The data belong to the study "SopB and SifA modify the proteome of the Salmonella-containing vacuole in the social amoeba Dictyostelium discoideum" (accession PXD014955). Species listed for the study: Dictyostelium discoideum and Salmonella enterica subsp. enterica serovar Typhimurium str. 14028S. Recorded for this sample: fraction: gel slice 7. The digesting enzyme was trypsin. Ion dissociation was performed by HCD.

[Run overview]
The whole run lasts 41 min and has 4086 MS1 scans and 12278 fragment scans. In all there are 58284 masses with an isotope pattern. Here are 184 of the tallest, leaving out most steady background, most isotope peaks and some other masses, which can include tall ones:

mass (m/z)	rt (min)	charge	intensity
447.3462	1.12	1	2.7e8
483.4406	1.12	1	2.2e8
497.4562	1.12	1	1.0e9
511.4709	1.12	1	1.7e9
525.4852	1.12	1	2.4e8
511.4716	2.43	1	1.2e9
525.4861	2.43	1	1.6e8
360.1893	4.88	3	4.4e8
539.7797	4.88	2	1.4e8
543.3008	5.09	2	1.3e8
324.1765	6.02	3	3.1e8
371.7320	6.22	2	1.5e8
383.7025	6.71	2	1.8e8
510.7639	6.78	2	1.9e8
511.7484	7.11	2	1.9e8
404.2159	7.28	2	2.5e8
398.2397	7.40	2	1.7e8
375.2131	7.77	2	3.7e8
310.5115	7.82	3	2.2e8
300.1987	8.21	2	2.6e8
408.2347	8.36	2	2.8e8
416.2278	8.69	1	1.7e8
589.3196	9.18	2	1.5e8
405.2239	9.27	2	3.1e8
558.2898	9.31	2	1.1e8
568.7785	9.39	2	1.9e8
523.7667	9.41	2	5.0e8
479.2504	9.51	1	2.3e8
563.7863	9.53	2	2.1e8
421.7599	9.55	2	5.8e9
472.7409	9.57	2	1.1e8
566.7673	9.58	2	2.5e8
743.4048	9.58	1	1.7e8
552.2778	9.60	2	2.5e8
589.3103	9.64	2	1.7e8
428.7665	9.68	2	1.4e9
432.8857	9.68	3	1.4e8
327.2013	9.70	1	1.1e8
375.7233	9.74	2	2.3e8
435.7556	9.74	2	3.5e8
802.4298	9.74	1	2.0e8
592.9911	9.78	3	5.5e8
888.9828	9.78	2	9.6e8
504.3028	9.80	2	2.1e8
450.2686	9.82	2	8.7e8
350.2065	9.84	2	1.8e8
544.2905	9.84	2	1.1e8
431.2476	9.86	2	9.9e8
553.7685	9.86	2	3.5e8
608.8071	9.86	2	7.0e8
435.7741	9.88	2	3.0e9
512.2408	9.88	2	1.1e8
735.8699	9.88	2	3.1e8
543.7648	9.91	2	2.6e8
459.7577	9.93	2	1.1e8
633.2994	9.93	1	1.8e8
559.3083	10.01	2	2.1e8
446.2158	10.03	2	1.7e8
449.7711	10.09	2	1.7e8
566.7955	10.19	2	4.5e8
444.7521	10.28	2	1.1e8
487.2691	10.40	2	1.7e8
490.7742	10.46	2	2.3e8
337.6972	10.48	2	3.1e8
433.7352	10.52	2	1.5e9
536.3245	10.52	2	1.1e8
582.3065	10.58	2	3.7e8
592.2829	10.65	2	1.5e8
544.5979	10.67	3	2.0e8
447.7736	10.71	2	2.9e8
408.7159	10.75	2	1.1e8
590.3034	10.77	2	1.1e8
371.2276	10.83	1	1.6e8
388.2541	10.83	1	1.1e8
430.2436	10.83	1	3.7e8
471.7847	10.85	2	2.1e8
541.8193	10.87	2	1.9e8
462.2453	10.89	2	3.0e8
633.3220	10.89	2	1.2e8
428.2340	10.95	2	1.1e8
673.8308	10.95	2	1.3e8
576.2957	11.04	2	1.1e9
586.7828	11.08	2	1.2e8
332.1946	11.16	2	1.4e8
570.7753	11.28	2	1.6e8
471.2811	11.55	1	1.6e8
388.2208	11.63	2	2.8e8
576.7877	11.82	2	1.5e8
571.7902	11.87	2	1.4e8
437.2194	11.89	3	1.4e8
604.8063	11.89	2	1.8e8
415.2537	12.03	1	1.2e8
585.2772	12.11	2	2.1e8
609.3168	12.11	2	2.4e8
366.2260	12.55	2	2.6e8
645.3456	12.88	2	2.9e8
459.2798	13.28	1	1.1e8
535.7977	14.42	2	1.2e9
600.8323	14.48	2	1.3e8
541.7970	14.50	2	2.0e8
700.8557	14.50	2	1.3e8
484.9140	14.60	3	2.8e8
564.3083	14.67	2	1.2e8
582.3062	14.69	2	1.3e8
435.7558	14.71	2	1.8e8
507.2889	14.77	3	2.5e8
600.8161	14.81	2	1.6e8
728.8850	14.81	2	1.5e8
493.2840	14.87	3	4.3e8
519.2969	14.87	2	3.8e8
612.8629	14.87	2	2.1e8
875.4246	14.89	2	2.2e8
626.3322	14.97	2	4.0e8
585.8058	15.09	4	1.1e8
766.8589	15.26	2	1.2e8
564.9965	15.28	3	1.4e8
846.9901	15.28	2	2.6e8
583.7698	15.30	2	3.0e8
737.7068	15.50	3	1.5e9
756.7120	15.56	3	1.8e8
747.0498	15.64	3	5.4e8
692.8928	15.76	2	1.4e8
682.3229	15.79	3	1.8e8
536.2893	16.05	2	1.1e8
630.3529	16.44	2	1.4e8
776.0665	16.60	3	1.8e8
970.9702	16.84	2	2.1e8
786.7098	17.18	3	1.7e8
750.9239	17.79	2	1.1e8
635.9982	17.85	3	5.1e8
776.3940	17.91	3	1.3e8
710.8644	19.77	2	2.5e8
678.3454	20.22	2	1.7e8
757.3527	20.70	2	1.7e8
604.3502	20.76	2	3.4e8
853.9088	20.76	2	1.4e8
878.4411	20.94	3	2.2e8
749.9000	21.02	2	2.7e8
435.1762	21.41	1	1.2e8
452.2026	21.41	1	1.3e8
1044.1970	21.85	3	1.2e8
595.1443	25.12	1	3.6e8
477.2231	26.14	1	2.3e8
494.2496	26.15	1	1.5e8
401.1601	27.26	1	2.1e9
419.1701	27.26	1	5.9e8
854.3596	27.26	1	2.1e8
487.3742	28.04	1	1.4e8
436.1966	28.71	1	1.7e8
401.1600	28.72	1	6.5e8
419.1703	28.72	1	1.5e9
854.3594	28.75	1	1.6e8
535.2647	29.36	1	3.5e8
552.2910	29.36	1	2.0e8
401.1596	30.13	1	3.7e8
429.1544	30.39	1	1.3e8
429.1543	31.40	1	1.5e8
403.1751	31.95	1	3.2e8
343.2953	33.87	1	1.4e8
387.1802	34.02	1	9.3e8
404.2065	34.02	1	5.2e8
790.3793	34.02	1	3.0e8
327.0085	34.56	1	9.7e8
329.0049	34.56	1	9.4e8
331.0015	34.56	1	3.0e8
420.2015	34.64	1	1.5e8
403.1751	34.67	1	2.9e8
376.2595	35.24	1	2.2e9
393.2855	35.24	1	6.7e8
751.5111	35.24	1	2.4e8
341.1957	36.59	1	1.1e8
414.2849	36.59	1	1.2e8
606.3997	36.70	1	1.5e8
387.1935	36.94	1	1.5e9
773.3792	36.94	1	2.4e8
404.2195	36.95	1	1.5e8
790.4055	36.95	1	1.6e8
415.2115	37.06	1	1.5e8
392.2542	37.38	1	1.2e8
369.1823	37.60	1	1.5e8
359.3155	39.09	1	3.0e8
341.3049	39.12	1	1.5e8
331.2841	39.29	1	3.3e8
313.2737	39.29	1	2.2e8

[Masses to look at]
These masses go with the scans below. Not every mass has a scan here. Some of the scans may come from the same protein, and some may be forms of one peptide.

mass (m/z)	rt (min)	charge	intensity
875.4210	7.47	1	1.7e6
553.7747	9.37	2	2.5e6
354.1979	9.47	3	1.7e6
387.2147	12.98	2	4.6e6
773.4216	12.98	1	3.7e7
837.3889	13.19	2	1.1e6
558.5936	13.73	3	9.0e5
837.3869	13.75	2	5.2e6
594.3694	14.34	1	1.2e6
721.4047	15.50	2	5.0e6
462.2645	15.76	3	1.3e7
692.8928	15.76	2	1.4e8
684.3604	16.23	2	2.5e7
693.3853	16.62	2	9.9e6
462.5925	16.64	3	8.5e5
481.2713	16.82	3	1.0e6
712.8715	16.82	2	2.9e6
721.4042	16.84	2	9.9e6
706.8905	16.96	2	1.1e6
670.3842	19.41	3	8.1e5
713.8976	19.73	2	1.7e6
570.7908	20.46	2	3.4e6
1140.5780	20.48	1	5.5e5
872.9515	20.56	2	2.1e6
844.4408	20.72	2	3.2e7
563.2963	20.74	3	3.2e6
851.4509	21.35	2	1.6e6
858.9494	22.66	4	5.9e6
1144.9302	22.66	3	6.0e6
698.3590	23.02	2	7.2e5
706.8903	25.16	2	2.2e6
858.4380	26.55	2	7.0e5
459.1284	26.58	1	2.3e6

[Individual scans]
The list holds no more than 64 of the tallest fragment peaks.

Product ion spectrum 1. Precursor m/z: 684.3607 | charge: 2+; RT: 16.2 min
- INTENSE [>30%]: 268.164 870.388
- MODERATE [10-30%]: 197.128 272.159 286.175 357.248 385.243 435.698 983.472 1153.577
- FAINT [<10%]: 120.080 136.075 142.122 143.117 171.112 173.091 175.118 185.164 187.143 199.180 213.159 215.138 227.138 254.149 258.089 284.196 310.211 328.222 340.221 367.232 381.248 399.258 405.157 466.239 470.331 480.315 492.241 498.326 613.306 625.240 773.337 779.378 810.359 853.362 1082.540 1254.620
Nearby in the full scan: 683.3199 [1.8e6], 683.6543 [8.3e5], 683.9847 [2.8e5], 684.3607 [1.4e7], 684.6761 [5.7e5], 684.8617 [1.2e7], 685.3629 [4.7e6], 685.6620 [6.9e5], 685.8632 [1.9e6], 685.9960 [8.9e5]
Possible sequences:
* ITAVIPC[Carbamidomethyl]FGYAR | 99%
Protein: Ribose-phosphate pyrophosphokinase A (prsA, Q54PA9)
Peak identities:
- 120.080: immonium F
- 136.075: immonium Y
- 143.117: int AV-CO
- 171.112: int AV
- 173.091: int TA
- 175.118: y1
- 185.164: int VI-CO
- 187.143: a2
- 197.128: b2-H2O
- 213.159: int VI
- 215.138: b2
- 254.149: int TAV-H2O
- 258.089: int PC[Carbamidomethyl]
- 268.164: b3-H2O
- 272.159: int TAV
- 284.196: int AVI
- 286.175: b3
- 310.211: int VIP
- 357.248: a4
- 367.232: b4-H2O
- 381.248: int AVIP
- 385.243: b4
- 405.157: int PC[Carbamidomethyl]F
- 435.698: y7++
- 466.239: y4
- 470.331: a5
- 480.315: b5-H2O
- 492.241: y8++
- 498.326: b5
- 613.306: y5
- 625.240: int PC[Carbamidomethyl]FGY
- 773.337: y6
- 853.362: y7-NH3
- 870.388: y7
- 983.472: y8
- 1082.540: y9
- 1153.577: y10
- 1254.620: y11

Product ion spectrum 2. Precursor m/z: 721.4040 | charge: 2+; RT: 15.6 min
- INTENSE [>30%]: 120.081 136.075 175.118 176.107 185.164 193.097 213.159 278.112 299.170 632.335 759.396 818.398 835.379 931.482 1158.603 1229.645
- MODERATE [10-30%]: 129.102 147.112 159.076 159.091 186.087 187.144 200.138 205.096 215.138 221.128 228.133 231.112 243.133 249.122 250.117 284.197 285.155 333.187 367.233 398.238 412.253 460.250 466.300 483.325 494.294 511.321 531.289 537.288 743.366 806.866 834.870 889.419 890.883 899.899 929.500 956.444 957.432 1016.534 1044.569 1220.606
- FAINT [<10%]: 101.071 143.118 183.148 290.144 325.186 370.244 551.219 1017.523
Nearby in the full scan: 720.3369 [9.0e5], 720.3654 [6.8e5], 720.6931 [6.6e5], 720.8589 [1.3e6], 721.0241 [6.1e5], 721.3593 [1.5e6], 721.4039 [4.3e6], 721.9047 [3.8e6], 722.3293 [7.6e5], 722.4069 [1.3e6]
Possible sequences:
* LVANLIE[Carbamidomethyl]TAGIDR | 90%
Protein: Ribose-phosphate pyrophosphokinase A (prsA, Q54PA9)
Peak identities:
- 175.118: y1
- 185.164: a2
- 186.087: int AN
- 200.138: int NL-CO
- 213.159: b2
- 228.133: int NL
- 284.197: b3
- 285.155: int VAN
- 290.144: y2
- 299.170: int ANL
- 370.244: a4
- 398.238: b4
- 412.253: int ANLI
- 460.250: y4
- 483.325: a5
- 494.294: b5-NH3
- 511.321: b5
- 531.289: y5
- 632.335: y6
- 818.398: y7
- 931.482: y8
- 1044.569: y9
- 1158.603: y10
- 1229.645: y11

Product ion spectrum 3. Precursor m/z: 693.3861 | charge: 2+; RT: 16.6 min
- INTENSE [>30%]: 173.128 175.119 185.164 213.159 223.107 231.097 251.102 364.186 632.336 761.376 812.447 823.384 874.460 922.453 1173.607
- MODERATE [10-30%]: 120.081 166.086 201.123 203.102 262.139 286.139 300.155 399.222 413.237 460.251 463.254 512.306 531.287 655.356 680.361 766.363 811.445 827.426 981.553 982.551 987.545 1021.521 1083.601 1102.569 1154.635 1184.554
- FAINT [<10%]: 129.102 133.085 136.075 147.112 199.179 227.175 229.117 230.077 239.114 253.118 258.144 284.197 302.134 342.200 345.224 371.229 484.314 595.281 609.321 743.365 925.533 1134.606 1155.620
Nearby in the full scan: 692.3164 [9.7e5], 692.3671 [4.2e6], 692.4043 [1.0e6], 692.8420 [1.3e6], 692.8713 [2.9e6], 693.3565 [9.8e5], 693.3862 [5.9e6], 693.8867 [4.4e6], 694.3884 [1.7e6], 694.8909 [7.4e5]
Against scan 2, this peptide measures about 56.04 Da lighter. Shared peaks include scan 2's b2, b3, y1, y4, y5 and y6. Shifted by that mass: scan 2's y10 to 1102.569, y11 to 1173.607.
Possible sequences:
* LVAN[Deamidated]LIETAGIDR | 99%
Protein: Ribose-phosphate pyrophosphokinase A (prsA, Q54PA9)
Peak identities:
- 175.119: y1
- 185.164: a2
- 199.179: int LI-CO
- 201.123: int N[Deamidated]L-CO
- 203.102: int ET-CO
- 213.159: b2
- 227.175: int LI
- 229.117: int N[Deamidated]L
- 231.097: int ET
- 284.197: b3
- 286.139: int VAN[Deamidated]
- 300.155: int AN[Deamidated]L
- 302.134: int ETA
- 342.200: int N[Deamidated]LI
- 371.229: a4
- 399.222: b4
- 413.237: int AN[Deamidated]LI
- 460.251: y4
- 484.314: a5
- 512.306: b5
- 531.287: y5
- 632.336: y6
- 743.365: y7-H2O
- 761.376: y7
- 874.460: y8
- 987.545: y9
- 1102.569: y10
- 1173.607: y11

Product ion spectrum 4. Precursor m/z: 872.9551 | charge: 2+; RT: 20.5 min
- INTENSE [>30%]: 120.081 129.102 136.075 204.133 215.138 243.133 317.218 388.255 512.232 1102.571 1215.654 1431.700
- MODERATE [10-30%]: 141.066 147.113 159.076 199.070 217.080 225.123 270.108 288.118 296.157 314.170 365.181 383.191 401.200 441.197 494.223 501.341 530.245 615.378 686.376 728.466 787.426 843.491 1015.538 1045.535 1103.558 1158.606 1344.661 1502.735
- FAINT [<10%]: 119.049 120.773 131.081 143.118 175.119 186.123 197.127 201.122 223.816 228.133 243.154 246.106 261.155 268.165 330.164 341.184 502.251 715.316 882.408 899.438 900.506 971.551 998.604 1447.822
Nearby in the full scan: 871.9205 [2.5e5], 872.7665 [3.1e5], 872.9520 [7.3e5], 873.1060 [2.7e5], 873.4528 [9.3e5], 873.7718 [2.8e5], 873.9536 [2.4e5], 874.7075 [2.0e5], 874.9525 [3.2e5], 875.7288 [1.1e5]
Possible sequences:
* ELASEISD[Carbamidomethyl]DLNLALGK | 50%
* ELASEISDD[Carbamidomethyl]LNLALGK | 25%
Protein: Ribose-phosphate pyrophosphokinase A (prsA, Q54PA9), if the peptide is right
Peak identities for the leading candidate:
- 129.102: y1-H2O
- 131.081: int AS-CO
- 141.066: int AS-H2O
- 147.113: y1
- 159.076: int AS
- 186.123: y2-H2O
- 199.070: int SE-H2O
- 201.122: int IS
- 204.133: y2
- 215.138: a2
- 217.080: int SE
- 225.123: b2-H2O
- 228.133: int LN
- 243.133: b2
- 270.108: int ASE-H2O
- 288.118: int ASE
- 296.157: b3-H2O
- 314.170: b3
- 317.218: y3
- 330.164: int SEI
- 383.191: b4-H2O
- 388.255: y4
- 401.200: b4
- 501.341: y5
- 502.251: a5
- 512.232: b5-H2O
- 530.245: b5
- 615.378: y6
- 728.466: y7
- 843.491: y8
- 1015.538: y9
- 1102.571: y10
- 1215.654: y11

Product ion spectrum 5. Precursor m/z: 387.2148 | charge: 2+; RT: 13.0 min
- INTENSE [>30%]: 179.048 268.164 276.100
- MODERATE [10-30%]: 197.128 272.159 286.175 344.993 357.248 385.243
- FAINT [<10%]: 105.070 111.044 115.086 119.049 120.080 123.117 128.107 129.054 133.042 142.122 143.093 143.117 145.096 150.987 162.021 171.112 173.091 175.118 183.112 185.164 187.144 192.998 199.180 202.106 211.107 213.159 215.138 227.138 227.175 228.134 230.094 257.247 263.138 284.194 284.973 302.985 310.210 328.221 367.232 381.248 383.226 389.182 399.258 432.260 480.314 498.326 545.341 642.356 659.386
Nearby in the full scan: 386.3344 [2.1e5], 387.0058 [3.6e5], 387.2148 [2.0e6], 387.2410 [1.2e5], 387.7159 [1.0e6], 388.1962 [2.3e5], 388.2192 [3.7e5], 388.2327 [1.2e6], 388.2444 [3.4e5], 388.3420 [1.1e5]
Against scan 1, this peptide measures about 594.29 Da lighter. The peaks in common include scan 1's b2, b3, b4 and b5. Shifted by that mass: scan 1's y6 to 179.048 (y1 here), y7 to 276.100 (y2 here), y8 to 389.182 (y3 here).
Possible sequences:
* ITAVIPC[Carbamidomethyl] | 95%
Protein: Ribose-phosphate pyrophosphokinase A (prsA, Q54PA9)
Peak identities:
- 133.042: immonium C(cam)
- 143.117: int AV-CO
- 145.096: int TA-CO
- 171.112: int AV
- 173.091: int TA
- 179.048: y1
- 185.164: int VI-CO
- 187.144: a2
- 197.128: b2-H2O
- 213.159: int VI
- 215.138: b2
- 268.164: b3-H2O
- 272.159: int TAV
- 276.100: y2
- 284.194: int AVI
- 286.175: b3
- 310.210: int VIP
- 357.248: a4
- 367.232: b4-H2O
- 381.248: int AVIP
- 385.243: b4
- 389.182: y3
- 480.314: b5-H2O
- 498.326: b5

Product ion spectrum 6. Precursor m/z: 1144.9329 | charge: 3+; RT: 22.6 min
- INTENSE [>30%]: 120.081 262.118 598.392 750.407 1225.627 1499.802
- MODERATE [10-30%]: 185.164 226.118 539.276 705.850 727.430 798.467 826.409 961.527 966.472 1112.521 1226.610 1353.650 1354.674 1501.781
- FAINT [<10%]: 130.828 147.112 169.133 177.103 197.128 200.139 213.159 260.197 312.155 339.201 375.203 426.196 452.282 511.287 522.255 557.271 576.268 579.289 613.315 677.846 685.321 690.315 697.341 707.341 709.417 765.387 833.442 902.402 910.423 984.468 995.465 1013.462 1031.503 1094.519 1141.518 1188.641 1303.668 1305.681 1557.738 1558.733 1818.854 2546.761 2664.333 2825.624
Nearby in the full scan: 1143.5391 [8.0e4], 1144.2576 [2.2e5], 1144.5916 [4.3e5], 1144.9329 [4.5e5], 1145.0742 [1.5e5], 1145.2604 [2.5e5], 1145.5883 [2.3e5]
Possible sequences:
* VITM[Oxidation]DLHASQIQGFFNIPVDNLYAEPQIIK selected as M+2 | 98%
Protein: Ribose-phosphate pyrophosphokinase A (prsA, Q54PA9)
Peak identities:
- 120.081: immonium F
- 147.112: y1
- 169.133: int PV-CO
- 185.164: a2
- 197.128: int PV
- 213.159: b2
- 226.118: int PQ
- 260.197: y2
- 262.118: int FN
- 312.155: int PVD
- 339.201: int PQI
- 375.203: int FNI
- 426.196: int PVDN
- 452.282: int PQII
- 539.276: int PVDNL
- 576.268: b5
- 598.392: y5
- 613.315: b11++
- 697.341: b13-NH3++
- 705.850: b13++
- 709.417: y6-H2O
- 727.430: y6
- 750.407: y13++
- 798.467: y7
- 826.409: b7
- 833.442: b8-CH4SO
- 961.527: y8
- 966.472: b17++
- 984.468: b9
- 1094.519: b10-H2O
- 1112.521: b10
- 1188.641: y10
- 1225.627: b11
- 1226.610: b22-H2O++
- 1303.668: y11
- 1353.650: b12
- 1499.802: y13
- 1557.738: b14
- 1558.733: b14 isotope
- 1818.854: b16

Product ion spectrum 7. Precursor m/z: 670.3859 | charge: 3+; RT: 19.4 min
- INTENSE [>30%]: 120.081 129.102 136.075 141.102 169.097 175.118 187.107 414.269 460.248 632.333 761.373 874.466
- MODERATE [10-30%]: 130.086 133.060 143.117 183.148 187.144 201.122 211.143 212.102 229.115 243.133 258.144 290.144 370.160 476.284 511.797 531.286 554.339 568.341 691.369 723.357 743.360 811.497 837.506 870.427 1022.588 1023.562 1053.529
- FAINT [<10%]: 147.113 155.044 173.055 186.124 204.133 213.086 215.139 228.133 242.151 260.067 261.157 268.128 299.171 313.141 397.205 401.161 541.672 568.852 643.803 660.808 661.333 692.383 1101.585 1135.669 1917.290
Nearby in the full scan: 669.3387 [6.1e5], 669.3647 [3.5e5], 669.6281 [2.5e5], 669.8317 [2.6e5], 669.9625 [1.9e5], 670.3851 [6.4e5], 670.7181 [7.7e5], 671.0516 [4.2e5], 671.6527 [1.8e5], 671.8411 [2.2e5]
Compared with scan 2, the neutral mass is about 567.34 Da heavier. Shared peaks include that scan's y1, y2, y4, y5 and y6.
Possible sequences:
* APITGK[Carbamidomethyl]LVANLIETAGIDR | 50%
* [Carbamidomethyl]-APITGKLVANLIETAGIDR | 20%
Protein: Ribose-phosphate pyrophosphokinase A (prsA, Q54PA9), if the peptide is right
Peak identities for the leading candidate:
- 141.102: a2
- 169.097: b2
- 175.118: y1
- 183.148: int PI-CO
- 187.144: int IT-CO
- 201.122: int ID-CO
- 211.143: int PI
- 215.139: int IT
- 228.133: int NL
- 229.115: int ID
- 243.133: int IE
- 290.144: y2
- 299.171: int ANL
- 460.248: y4
- 511.797: b10++
- 531.286: y5
- 568.341: b11++
- 632.333: y6
- 743.360: y7-H2O
- 761.373: y7
- 837.506: b8
- 874.466: y8
- 1022.588: b10
- 1101.585: y10
- 1135.669: b11

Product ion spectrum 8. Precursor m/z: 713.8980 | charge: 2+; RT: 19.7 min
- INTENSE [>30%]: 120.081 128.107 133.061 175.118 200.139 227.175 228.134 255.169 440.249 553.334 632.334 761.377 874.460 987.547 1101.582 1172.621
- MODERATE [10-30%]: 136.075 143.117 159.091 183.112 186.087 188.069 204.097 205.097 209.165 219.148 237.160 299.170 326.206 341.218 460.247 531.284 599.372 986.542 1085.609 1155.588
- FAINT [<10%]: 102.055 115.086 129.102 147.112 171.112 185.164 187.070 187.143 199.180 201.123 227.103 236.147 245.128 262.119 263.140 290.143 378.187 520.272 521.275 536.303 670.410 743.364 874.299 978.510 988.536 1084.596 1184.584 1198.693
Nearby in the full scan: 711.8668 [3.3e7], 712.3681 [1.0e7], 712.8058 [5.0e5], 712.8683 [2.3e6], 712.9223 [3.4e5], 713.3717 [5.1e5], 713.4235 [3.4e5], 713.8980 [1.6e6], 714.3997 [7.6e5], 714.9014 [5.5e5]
Relative to scan 2, the neutral mass is about 15.01 Da lighter. Recurring here: scan 2's y1, y2, y4, y5 and y6.
Possible sequences:
* [Acetyl]-LVANLIETAGIDR | 65%
Protein: Ribose-phosphate pyrophosphokinase A (prsA, Q54PA9), if the peptide is right
Peak identities:
- 102.055: immonium E
- 128.107: a1
- 143.117: int VA-CO
- 171.112: int VA
- 175.118: y1
- 186.087: int AN
- 200.139: int NL-CO
- 227.175: a2
- 228.134: int NL
- 237.160: b2-H2O
- 255.169: b2
- 290.143: y2
- 299.170: int ANL
- 326.206: b3
- 341.218: int NLI
- 440.249: b4
- 460.247: y4
- 531.284: y5
- 536.303: b5-NH3
- 553.334: b5
- 632.334: y6
- 743.364: y7-H2O
- 761.377: y7
- 874.460: y8
- 987.547: y9
- 1101.582: y10
- 1155.588: y11-NH3
- 1172.621: y11

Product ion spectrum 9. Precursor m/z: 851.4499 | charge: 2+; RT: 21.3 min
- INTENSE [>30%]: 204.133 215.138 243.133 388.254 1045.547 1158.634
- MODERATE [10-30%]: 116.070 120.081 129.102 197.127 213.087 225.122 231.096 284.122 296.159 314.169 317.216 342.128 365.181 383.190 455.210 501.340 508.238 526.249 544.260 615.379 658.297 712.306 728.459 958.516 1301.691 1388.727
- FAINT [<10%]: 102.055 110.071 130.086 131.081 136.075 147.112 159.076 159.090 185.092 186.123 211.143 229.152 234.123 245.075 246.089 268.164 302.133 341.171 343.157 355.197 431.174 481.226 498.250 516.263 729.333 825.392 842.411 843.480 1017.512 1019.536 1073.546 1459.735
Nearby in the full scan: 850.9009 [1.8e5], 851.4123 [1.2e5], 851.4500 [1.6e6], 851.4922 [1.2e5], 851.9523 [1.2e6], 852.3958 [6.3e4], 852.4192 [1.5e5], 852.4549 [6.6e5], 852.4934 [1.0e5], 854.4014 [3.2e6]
Possible sequences:
* ELASE[Methyl]ISDDLNLALGK | 90%
Protein: Ribose-phosphate pyrophosphokinase A (prsA, Q54PA9)
Peak identities:
- 102.055: a1
- 129.102: y1-H2O
- 130.086: y1-NH3
- 131.081: int AS-CO
- 147.112: y1
- 159.076: int AS
- 186.123: y2-H2O
- 204.133: y2
- 213.087: int SE[Methyl]-H2O
- 215.138: a2
- 225.122: b2-H2O
- 231.096: int SE[Methyl]
- 243.133: b2
- 284.122: int ASE[Methyl]-H2O
- 296.159: b3-H2O
- 302.133: int ASE[Methyl]
- 314.169: b3
- 317.216: y3
- 343.157: int DLN
- 383.190: b4-H2O
- 388.254: y4
- 431.174: int ISDD
- 501.340: y5
- 516.263: a5
- 526.249: b5-H2O
- 544.260: b5
- 615.379: y6
- 728.459: y7
- 958.516: y9
- 1045.547: y10
- 1158.634: y11
- 1301.691: y12
- 1388.727: y13

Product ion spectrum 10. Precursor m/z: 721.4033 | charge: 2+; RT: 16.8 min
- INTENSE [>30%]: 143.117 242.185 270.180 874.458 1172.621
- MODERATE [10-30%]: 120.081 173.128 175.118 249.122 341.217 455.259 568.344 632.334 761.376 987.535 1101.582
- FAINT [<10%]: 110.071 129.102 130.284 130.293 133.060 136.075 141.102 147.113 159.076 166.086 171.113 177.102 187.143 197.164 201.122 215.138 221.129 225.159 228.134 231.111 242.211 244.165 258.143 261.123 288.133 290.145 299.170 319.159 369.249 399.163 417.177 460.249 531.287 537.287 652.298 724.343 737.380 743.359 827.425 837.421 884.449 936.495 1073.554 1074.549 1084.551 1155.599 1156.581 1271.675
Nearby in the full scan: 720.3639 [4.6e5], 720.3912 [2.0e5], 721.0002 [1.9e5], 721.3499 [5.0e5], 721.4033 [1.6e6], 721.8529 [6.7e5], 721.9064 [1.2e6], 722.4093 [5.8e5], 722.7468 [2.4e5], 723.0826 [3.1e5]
Same precursor as scan 2. A modification may sit on another residue here, which would move the fragments between the two sites. Shared peaks include that scan's y1, y2, y4, y5 and y6.
Possible sequences:
* [Carbamidomethyl]-LVANLIETAGIDR | 85%
Protein: Ribose-phosphate pyrophosphokinase A (prsA, Q54PA9)
Peak identities:
- 143.117: a1
- 171.113: b1
- 175.118: y1
- 228.134: int NL
- 242.185: a2
- 270.180: b2
- 290.145: y2
- 299.170: int ANL
- 341.217: b3
- 455.259: b4
- 460.249: y4
- 531.287: y5
- 568.344: b5
- 632.334: y6
- 743.359: y7-H2O
- 761.376: y7
- 874.458: y8
- 987.535: y9
- 1084.551: y10-NH3
- 1101.582: y10
- 1155.599: y11-NH3
- 1172.621: y11

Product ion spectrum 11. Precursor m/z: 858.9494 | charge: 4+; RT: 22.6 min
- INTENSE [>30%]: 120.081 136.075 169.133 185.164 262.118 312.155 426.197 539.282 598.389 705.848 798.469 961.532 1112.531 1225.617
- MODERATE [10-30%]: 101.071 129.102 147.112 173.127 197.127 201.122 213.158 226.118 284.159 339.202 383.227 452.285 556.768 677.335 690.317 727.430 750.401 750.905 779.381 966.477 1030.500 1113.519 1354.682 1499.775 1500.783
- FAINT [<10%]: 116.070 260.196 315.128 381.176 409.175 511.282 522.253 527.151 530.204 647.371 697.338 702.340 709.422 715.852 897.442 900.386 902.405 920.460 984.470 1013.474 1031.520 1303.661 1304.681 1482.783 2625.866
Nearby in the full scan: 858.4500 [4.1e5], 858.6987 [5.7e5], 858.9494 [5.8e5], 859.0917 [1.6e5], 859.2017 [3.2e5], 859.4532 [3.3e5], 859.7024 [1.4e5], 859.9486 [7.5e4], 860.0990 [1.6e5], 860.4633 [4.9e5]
Possible sequences:
* VITM[Oxidation]DLHASQIQGFFNIPVDNLYAEPQIIK selected as M+2 | 98%
Protein: Ribose-phosphate pyrophosphokinase A (prsA, Q54PA9)
Peak identities:
- 101.071: immonium Q
- 120.081: immonium F
- 129.102: y1-H2O
- 136.075: immonium Y
- 147.112: y1
- 169.133: int PV-CO
- 185.164: a2
- 197.127: int PV
- 213.158: b2
- 226.118: int PQ
- 260.196: y2
- 262.118: int FN
- 312.155: int PVD
- 339.202: int PQI
- 426.197: int PVDN
- 452.285: int PQII
- 556.768: b10++
- 598.389: y5
- 677.335: b12++
- 697.338: b13-NH3++
- 702.340: int PVDNLY
- 705.848: b13++
- 709.422: y6-H2O
- 727.430: y6
- 750.401: y13++
- 750.905: y13++ isotope
- 779.381: b14++
- 798.469: y7
- 897.442: b8
- 961.532: y8
- 966.477: b17++
- 984.470: b9
- 1112.531: b10
- 1113.519: b20-NH3++
- 1225.617: b11
- 1303.661: y11
- 1482.783: y13-NH3
- 1499.775: y13
- 1500.783: y13 isotope

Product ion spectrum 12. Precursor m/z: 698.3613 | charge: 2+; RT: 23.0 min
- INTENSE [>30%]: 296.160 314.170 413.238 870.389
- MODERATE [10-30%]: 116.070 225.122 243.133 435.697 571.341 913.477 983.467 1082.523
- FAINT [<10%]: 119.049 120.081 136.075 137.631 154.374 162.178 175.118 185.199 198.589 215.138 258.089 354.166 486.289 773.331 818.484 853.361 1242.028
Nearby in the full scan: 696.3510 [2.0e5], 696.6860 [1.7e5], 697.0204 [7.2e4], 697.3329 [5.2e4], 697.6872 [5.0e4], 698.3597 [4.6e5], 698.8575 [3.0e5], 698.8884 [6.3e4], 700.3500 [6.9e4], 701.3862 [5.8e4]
Relative to scan 1, the neutral mass is about 28.00 Da heavier. The peaks in common include that scan's y1, y6, y7, y7++ and y8. Shifted by that mass: that scan's b2 to 243.133, b3 to 314.170, b4 to 413.238.
Possible sequences:
* [Formyl]-ITAVIPC[Carbamidomethyl]FGYAR | 85%
Protein: Ribose-phosphate pyrophosphokinase A (prsA, Q54PA9)
Peak identities:
- 120.081: immonium F
- 136.075: immonium Y
- 175.118: y1
- 215.138: a2
- 225.122: b2-H2O
- 243.133: b2
- 258.089: int PC[Carbamidomethyl]
- 296.160: b3-H2O
- 314.170: b3
- 413.238: b4
- 435.697: y7++
- 773.331: y6
- 853.361: y7-NH3
- 870.389: y7
- 983.467: y8

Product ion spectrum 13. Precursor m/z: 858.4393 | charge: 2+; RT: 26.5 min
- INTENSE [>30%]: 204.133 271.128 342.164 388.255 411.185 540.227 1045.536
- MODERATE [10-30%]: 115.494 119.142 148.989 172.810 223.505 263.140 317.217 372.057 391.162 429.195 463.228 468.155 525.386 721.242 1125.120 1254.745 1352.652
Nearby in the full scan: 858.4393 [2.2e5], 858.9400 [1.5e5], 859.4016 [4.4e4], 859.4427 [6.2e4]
Possible sequences:
* [Formyl]-ELASEISDDLNLALGK | 40%
Protein: Ribose-phosphate pyrophosphokinase A (prsA, Q54PA9), if the peptide is right
Peak identities:
- 204.133: y2
- 271.128: b2
- 317.217: y3
- 342.164: b3
- 388.255: y4
- 411.185: b4-H2O
- 429.195: b4
- 540.227: b5-H2O

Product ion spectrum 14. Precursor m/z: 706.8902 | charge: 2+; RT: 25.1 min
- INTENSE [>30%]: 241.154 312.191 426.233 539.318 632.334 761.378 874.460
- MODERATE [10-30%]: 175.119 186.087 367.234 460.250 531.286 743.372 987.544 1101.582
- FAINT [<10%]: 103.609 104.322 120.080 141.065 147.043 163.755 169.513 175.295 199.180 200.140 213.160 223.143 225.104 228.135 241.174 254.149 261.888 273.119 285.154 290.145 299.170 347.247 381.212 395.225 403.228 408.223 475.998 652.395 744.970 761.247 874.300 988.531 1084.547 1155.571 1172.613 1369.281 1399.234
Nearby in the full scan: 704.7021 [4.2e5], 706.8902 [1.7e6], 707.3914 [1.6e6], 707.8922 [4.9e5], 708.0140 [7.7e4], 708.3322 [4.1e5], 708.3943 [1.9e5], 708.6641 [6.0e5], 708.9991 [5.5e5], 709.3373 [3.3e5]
Compared with scan 10, this peptide measures about 29.03 Da lighter. Shared peaks include scan 10's y4, y5, y6, y7, y8, y9, y10 and y11. Moved by the same mass: that scan's b2 to 241.154, b3 to 312.191, b4 to 426.233, b5 to 539.318.
Possible sequences:
* [Formyl]-LVANLIETAGIDR | 90%
Protein: Ribose-phosphate pyrophosphokinase A (prsA, Q54PA9)
Peak identities:
- 175.119: y1
- 186.087: int AN
- 200.140: int NL-CO
- 213.160: a2
- 223.143: b2-H2O
- 228.135: int NL
- 241.154: b2
- 273.119: y2-NH3
- 285.154: int VAN
- 290.145: y2
- 299.170: int ANL
- 312.191: b3
- 403.228: y3
- 408.223: b4-H2O
- 426.233: b4
- 460.250: y4
- 531.286: y5
- 539.318: b5
- 632.334: y6
- 652.395: b6
- 743.372: y7-H2O
- 761.378: y7
- 874.460: y8
- 987.544: y9
- 1101.582: y10
- 1172.613: y11

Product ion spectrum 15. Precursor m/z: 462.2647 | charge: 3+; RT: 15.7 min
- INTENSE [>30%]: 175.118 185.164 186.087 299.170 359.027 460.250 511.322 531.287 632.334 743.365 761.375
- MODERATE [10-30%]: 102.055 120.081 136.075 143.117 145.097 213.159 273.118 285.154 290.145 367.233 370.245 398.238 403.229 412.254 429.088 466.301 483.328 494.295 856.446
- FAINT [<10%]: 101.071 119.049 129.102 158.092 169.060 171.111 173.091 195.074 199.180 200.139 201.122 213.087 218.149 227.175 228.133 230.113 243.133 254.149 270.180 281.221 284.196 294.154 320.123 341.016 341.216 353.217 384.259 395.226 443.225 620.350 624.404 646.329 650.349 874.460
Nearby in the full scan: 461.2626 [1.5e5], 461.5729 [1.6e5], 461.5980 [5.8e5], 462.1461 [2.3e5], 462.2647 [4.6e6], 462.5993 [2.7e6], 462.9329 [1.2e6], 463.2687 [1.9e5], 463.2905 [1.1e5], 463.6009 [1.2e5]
Compared with scan 10, the neutral mass is about 57.02 Da lighter. Shared peaks include that scan's y1, y2, y4, y5, y6, y7 and y8. Shifted by that mass: that scan's b2 to 213.159, b3 to 284.196, b4 to 398.238, b5 to 511.322.
Possible sequences:
* LVANLIETAGIDR | 99%
Protein: Ribose-phosphate pyrophosphokinase A (prsA, Q54PA9)
Peak identities:
- 102.055: immonium E
- 143.117: int VA-CO
- 145.097: int TA-CO
- 158.092: y1-NH3
- 171.111: int VA
- 173.091: int TA
- 175.118: y1
- 185.164: a2
- 186.087: int AN
- 199.180: int LI-CO
- 200.139: int NL-CO
- 213.159: b2
- 227.175: int LI
- 228.133: int NL
- 230.113: int TAG
- 243.133: int IE
- 273.118: y2-NH3
- 284.196: b3
- 285.154: int VAN
- 290.145: y2
- 299.170: int ANL
- 341.216: int NLI
- 370.245: a4
- 398.238: b4
- 403.229: y3
- 412.254: int ANLI
- 443.225: y4-NH3
- 460.250: y4
- 483.328: a5
- 494.295: b5-NH3
- 511.322: b5
- 531.287: y5
- 624.404: b6
- 632.334: y6
- 743.365: y7-H2O
- 761.375: y7
- 856.446: y8-H2O
- 874.460: y8

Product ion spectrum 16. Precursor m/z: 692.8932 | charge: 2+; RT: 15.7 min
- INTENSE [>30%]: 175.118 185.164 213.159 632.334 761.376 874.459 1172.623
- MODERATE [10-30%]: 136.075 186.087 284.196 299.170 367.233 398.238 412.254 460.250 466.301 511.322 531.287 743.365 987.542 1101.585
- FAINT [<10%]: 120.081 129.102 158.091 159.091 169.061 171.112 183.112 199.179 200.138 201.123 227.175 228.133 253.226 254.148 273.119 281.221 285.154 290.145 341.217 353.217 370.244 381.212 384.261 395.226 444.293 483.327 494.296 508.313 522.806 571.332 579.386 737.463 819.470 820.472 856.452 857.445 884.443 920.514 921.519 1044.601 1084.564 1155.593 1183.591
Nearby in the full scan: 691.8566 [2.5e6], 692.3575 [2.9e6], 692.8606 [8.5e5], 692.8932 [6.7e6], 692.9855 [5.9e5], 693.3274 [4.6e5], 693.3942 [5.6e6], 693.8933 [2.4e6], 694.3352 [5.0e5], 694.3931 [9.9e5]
Same neutral mass as scan 15, at another charge and at about the same time. Recurring here: scan 15's b5, y1, y2, y4, y5, y6, y7 and y8.
Possible sequences:
* LVANLIETAGIDR | 99%
Protein: Ribose-phosphate pyrophosphokinase A (prsA, Q54PA9)
Peak identities:
- 158.091: y1-NH3
- 171.112: int VA
- 175.118: y1
- 185.164: a2
- 186.087: int AN
- 199.179: int LI-CO
- 200.138: int NL-CO
- 213.159: b2
- 227.175: int LI
- 228.133: int NL
- 273.119: y2-NH3
- 284.196: b3
- 285.154: int VAN
- 290.145: y2
- 299.170: int ANL
- 341.217: int NLI
- 370.244: a4
- 381.212: b4-NH3
- 398.238: b4
- 412.254: int ANLI
- 460.250: y4
- 483.327: a5
- 494.296: b5-NH3
- 511.322: b5
- 531.287: y5
- 632.334: y6
- 743.365: y7-H2O
- 761.376: y7
- 856.452: y8-H2O
- 874.459: y8
- 987.542: y9
- 1084.564: y10-NH3
- 1101.585: y10
- 1155.593: y11-NH3
- 1172.623: y11

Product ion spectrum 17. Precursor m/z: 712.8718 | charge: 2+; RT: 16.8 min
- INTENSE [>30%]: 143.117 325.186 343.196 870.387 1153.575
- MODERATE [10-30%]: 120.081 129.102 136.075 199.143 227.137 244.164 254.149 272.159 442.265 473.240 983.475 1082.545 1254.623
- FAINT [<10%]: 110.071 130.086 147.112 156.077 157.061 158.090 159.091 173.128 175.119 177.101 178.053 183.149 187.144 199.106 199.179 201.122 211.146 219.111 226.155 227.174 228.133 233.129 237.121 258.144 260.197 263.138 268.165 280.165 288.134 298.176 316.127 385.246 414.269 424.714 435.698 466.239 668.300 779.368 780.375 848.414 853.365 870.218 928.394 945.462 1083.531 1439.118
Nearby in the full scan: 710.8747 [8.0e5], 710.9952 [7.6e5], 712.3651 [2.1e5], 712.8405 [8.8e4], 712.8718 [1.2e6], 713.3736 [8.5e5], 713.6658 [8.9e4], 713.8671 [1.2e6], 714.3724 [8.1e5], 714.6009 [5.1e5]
Relative to scan 1, the neutral mass is about 57.02 Da heavier. Recurring here: that scan's y1, y4, y7, y7++, y8, y9, y10 and y11. Shifted by that mass: scan 1's b2 to 272.159, b3 to 343.196, b4 to 442.265.
Possible sequences:
* [Carbamidomethyl]-ITAVIPC[Carbamidomethyl]FGYAR | 85%
Protein: Ribose-phosphate pyrophosphokinase A (prsA, Q54PA9)
Peak identities:
- 120.081: immonium F
- 136.075: immonium Y
- 143.117: a1
- 158.090: y1-NH3
- 175.119: y1
- 244.164: a2
- 254.149: b2-H2O
- 272.159: b2
- 325.186: b3-H2O
- 343.196: b3
- 385.246: int TAVI
- 414.269: a4
- 435.698: y7++
- 442.265: b4
- 466.239: y4
- 853.365: y7-NH3
- 870.387: y7
- 983.475: y8
- 1082.545: y9
- 1153.575: y10
- 1254.623: y11

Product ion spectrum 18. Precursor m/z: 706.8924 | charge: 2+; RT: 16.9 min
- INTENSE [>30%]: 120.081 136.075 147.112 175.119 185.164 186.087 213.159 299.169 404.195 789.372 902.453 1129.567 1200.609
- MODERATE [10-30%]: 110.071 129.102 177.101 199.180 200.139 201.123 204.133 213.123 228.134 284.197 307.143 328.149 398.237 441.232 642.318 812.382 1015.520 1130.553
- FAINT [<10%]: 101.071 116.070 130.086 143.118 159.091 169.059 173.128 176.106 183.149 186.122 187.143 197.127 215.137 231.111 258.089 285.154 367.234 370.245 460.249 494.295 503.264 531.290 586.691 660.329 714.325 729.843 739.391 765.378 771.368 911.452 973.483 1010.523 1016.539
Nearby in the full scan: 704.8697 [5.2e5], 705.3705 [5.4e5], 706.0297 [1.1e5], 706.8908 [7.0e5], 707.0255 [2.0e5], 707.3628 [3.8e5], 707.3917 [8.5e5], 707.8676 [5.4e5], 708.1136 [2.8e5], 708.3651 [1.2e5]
Same precursor as scan 14, but 8 min earlier. A modification may sit on another residue here, which would move the fragments between the two sites. The peaks in common include that scan's y1, y4 and y5.
Possible sequences:
* LVANLIET[Formyl]AGIDR | 90%
Protein: Ribose-phosphate pyrophosphokinase A (prsA, Q54PA9)
Peak identities:
- 175.119: y1
- 185.164: a2
- 186.087: int AN
- 200.139: int NL-CO
- 213.159: b2
- 228.134: int NL
- 284.197: b3
- 285.154: int VAN
- 299.169: int ANL
- 370.245: a4
- 398.237: b4
- 460.249: y4
- 494.295: b5-NH3
- 531.290: y5
- 642.318: y6-H2O
- 660.329: y6
- 771.368: y7-H2O
- 789.372: y7
- 902.453: y8
- 1129.567: y10
- 1200.609: y11

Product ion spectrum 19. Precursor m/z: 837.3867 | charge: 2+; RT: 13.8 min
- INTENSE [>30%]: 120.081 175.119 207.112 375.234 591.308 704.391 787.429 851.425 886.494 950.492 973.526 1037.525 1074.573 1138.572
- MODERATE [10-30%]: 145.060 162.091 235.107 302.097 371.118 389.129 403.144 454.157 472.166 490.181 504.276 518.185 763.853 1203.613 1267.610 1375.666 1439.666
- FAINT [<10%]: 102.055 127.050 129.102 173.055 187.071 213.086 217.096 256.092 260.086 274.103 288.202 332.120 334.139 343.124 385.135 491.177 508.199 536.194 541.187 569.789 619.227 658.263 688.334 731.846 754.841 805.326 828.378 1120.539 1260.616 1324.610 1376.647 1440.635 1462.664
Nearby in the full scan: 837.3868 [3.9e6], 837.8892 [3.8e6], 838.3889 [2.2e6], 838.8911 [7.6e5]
Possible sequences:
* FSN[Deamidated]GETSVM[Oxidation]ISESIR | 99%
Protein: Ribose-phosphate pyrophosphokinase A (prsA, Q54PA9)
Peak identities:
- 102.055: immonium E
- 120.081: immonium F
- 145.060: int N[Deamidated]G-CO
- 173.055: int N[Deamidated]G
- 175.119: y1
- 187.071: int GE
- 207.112: a2
- 217.096: b2-H2O
- 235.107: b2
- 260.086: int SN[Deamidated]G
- 288.202: y2
- 302.097: int N[Deamidated]GE
- 332.120: b3-H2O
- 375.234: y3
- 389.129: int SN[Deamidated]GE
- 403.144: int N[Deamidated]GET
- 504.276: y4
- 508.199: a5
- 518.185: b5-H2O
- 536.194: b5
- 569.789: y10++
- 591.308: y5
- 704.391: y6
- 754.841: y14-H2O++
- 763.853: y14++
- 787.429: y7-CH4SO
- 805.326: b8-H2O
- 828.378: precursor-H2O++
- 851.425: y7
- 886.494: y8-CH4SO
- 950.492: y8
- 973.526: y9-CH4SO
- 1037.525: y9
- 1074.573: y10-CH4SO
- 1138.572: y10
- 1203.613: y11-CH4SO
- 1267.610: y11
- 1375.666: y13-CH4SO
- 1439.666: y13

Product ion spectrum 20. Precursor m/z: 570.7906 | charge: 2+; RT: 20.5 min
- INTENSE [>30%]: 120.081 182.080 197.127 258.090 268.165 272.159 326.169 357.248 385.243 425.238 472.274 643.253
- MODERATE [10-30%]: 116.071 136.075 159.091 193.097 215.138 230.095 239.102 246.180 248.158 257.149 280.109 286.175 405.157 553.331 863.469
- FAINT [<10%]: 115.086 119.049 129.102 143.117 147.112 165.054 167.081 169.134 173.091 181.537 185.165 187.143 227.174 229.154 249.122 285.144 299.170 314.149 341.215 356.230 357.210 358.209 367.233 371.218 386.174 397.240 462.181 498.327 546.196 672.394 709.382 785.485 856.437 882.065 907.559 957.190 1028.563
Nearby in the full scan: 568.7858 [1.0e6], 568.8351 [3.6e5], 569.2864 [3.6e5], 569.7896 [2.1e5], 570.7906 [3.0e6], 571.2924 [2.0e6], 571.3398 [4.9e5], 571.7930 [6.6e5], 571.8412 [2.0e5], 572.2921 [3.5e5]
Against scan 1, the neutral mass is about 227.14 Da lighter. The peaks in common include that scan's b2, b3, b4 and b5. Shifted by that mass: scan 1's y4 to 239.102 (y2 here), y5 to 386.174 (y3 here), y6 to 546.196 (y4 here), y7 to 643.253 (y5 here).
Possible sequences:
* ITAVIPC[Carbamidomethyl]FGY | 99%
Protein: Ribose-phosphate pyrophosphokinase A (prsA, Q54PA9)
Peak identities:
- 120.081: immonium F
- 136.075: immonium Y
- 182.080: y1
- 187.143: a2
- 197.127: b2-H2O
- 215.138: b2
- 239.102: y2
- 268.165: b3-H2O
- 272.159: int TAV
- 286.175: b3
- 357.248: a4
- 367.233: b4-H2O
- 385.243: b4
- 386.174: y3
- 405.157: int PC[Carbamidomethyl]F
- 462.181: int PC[Carbamidomethyl]FG
- 498.327: b5
- 546.196: y4
- 643.253: y5

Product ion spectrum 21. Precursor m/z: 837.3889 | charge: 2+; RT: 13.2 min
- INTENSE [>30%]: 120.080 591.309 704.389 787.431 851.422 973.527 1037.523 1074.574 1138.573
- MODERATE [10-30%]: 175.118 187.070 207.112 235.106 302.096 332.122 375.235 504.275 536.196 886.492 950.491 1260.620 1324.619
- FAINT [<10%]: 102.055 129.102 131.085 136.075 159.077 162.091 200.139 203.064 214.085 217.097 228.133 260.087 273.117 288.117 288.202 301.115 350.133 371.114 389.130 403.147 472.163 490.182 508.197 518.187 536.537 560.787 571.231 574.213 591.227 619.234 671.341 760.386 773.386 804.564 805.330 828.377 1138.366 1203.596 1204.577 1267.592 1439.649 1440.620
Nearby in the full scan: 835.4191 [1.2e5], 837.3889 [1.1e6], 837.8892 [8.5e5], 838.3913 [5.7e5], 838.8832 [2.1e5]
The same precursor as scan 19. Shared peaks include scan 19's y4, y5, y6, y7, y8, y9, y10 and y13.
Possible sequences:
* FSN[Deamidated]GETSVM[Oxidation]ISESIR | 99%
Protein: Ribose-phosphate pyrophosphokinase A (prsA, Q54PA9)
Peak identities:
- 102.055: immonium E
- 120.080: immonium F
- 159.077: int GE-CO
- 175.118: y1
- 187.070: int GE
- 203.064: int SN[Deamidated]
- 207.112: a2
- 217.097: b2-H2O
- 235.106: b2
- 260.087: int SN[Deamidated]G
- 288.117: int GET
- 288.202: y2
- 302.096: int N[Deamidated]GE
- 332.122: b3-H2O
- 350.133: b3
- 375.235: y3
- 389.130: int SN[Deamidated]GE
- 403.147: int N[Deamidated]GET
- 504.275: y4
- 508.197: a5
- 518.187: b5-H2O
- 536.196: b5
- 560.787: y10-H2O++
- 591.309: y5
- 619.234: b6-H2O
- 704.389: y6
- 787.431: y7-CH4SO
- 805.330: b8-H2O
- 828.377: precursor-H2O++
- 851.422: y7
- 886.492: y8-CH4SO
- 950.491: y8
- 973.527: y9-CH4SO
- 1037.523: y9
- 1074.574: y10-CH4SO
- 1138.573: y10
- 1324.619: y12
- 1439.649: y13

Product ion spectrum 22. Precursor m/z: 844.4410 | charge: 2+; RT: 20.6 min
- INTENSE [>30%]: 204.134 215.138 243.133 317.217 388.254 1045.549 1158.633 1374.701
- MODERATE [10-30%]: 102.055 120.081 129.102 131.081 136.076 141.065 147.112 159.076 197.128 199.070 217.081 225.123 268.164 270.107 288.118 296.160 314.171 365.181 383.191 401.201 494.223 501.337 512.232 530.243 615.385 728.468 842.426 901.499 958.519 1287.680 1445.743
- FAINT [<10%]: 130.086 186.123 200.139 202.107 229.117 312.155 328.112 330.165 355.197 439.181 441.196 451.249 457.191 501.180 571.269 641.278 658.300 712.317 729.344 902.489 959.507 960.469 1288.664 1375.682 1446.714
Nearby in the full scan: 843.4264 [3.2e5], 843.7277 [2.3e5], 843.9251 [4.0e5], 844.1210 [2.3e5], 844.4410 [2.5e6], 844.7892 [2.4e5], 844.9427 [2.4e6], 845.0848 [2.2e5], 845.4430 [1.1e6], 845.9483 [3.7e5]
Against scan 9, this peptide measures about 14.02 Da lighter. Recurring here: that scan's y3, y4, y5, y6, y7, y9, y10 and y11. Moved by the same mass: scan 9's b5 to 530.243, y12 to 1287.680, y13 to 1374.701.
Possible sequences:
* ELASEISDDLNLALGK | 99%
Protein: Ribose-phosphate pyrophosphokinase A (prsA, Q54PA9)
Peak identities:
- 102.055: a1
- 129.102: y1-H2O
- 130.086: y1-NH3
- 131.081: int AS-CO
- 141.065: int AS-H2O
- 147.112: y1
- 159.076: int AS
- 186.123: y2-H2O
- 199.070: int SE-H2O
- 204.134: y2
- 215.138: a2
- 217.081: int SE
- 225.123: b2-H2O
- 229.117: int DL
- 243.133: b2
- 270.107: int ASE-H2O
- 288.118: int ASE
- 296.160: b3-H2O
- 312.155: int SEI-H2O
- 314.171: b3
- 317.217: y3
- 330.165: int SEI
- 383.191: b4-H2O
- 388.254: y4
- 401.201: b4
- 501.337: y5
- 512.232: b5-H2O
- 530.243: b5
- 615.385: y6
- 728.468: y7
- 958.519: y9
- 1045.549: y10
- 1158.633: y11
- 1287.680: y12
- 1374.701: y13
- 1445.743: y14

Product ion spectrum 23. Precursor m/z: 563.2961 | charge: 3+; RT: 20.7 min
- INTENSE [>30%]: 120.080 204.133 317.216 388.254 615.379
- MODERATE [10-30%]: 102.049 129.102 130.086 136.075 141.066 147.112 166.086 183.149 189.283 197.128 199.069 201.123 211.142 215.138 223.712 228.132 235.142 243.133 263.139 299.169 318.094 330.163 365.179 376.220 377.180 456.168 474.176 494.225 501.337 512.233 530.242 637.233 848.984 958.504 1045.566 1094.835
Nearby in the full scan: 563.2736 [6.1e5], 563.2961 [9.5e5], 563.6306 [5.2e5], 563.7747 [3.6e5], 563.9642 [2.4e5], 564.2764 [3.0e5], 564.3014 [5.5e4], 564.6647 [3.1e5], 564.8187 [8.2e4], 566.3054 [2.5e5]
Same neutral mass as scan 22, in a different charge state and at about the same time. Recurring here: scan 22's b2, b5, y1, y2, y3, y4, y5 and y6.
Possible sequences:
* ELASEISDDLNLALGK | 99%
Protein: Ribose-phosphate pyrophosphokinase A (prsA, Q54PA9)
Peak identities:
- 129.102: y1-H2O
- 130.086: y1-NH3
- 147.112: y1
- 201.123: int IS
- 204.133: y2
- 215.138: a2
- 228.132: int LN
- 243.133: b2
- 299.169: int NLA
- 317.216: y3
- 318.094: int SDD
- 330.163: int SEI
- 388.254: y4
- 501.337: y5
- 512.233: b5-H2O
- 530.242: b5
- 615.379: y6

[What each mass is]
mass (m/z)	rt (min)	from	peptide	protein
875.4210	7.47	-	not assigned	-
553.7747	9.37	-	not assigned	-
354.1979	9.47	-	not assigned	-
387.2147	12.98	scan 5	ITAVIPC[Carbamidomethyl]	prsA
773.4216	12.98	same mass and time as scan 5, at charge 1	ITAVIPC[Carbamidomethyl]	prsA
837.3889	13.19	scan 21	FSN[Deamidated]GETSVM[Oxidation]ISESIR	prsA
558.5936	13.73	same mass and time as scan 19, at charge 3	FSN[Deamidated]GETSVM[Oxidation]ISESIR	prsA
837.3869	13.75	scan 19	FSN[Deamidated]GETSVM[Oxidation]ISESIR	prsA
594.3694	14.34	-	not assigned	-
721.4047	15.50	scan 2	LVANLIE[Carbamidomethyl]TAGIDR	prsA
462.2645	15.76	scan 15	LVANLIETAGIDR	prsA
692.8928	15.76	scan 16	LVANLIETAGIDR	prsA
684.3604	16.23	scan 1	ITAVIPC[Carbamidomethyl]FGYAR	prsA
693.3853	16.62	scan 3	LVAN[Deamidated]LIETAGIDR	prsA
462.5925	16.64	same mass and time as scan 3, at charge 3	LVAN[Deamidated]LIETAGIDR	prsA
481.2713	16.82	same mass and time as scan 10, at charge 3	[Carbamidomethyl]-LVANLIETAGIDR	prsA
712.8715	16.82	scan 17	[Carbamidomethyl]-ITAVIPC[Carbamidomethyl]FGYAR	prsA
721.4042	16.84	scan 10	[Carbamidomethyl]-LVANLIETAGIDR	prsA
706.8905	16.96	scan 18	LVANLIET[Formyl]AGIDR	prsA
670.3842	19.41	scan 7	APITGK[Carbamidomethyl]LVANLIETAGIDR (uncertain)	prsA, if the peptide is right
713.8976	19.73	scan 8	[Acetyl]-LVANLIETAGIDR (uncertain)	prsA, if the peptide is right
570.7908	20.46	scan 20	ITAVIPC[Carbamidomethyl]FGY	prsA
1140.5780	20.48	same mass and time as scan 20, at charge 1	ITAVIPC[Carbamidomethyl]FGY	prsA
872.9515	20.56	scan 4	ELASEISD[Carbamidomethyl]DLNLALGK (uncertain)	prsA, if the peptide is right
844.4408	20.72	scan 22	ELASEISDDLNLALGK	prsA
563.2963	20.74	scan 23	ELASEISDDLNLALGK	prsA
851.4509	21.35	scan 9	ELASE[Methyl]ISDDLNLALGK	prsA
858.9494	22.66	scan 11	VITM[Oxidation]DLHASQIQGFFNIPVDNLYAEPQIIK selected as M+2	prsA
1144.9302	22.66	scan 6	VITM[Oxidation]DLHASQIQGFFNIPVDNLYAEPQIIK selected as M+2	prsA
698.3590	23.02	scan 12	[Formyl]-ITAVIPC[Carbamidomethyl]FGYAR	prsA
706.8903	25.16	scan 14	[Formyl]-LVANLIETAGIDR	prsA
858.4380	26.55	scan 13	[Formyl]-ELASEISDDLNLALGK (only a guess)	prsA, if the peptide is right
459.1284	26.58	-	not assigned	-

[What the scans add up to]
- Scans 1, 2, 3, 5, 6, 9, 10, 11, 12, 14, 15, 16, 17, 18, 19, 20, 21, 22 and 23: 7 peptides of Ribose-phosphate pyrophosphokinase A (prsA, Q54PA9). These scans cover residues 15-30, 36-50, 87-98 and 113-155 of its 317 residues. Scans 4, 7, 8 and 13 may belong here too.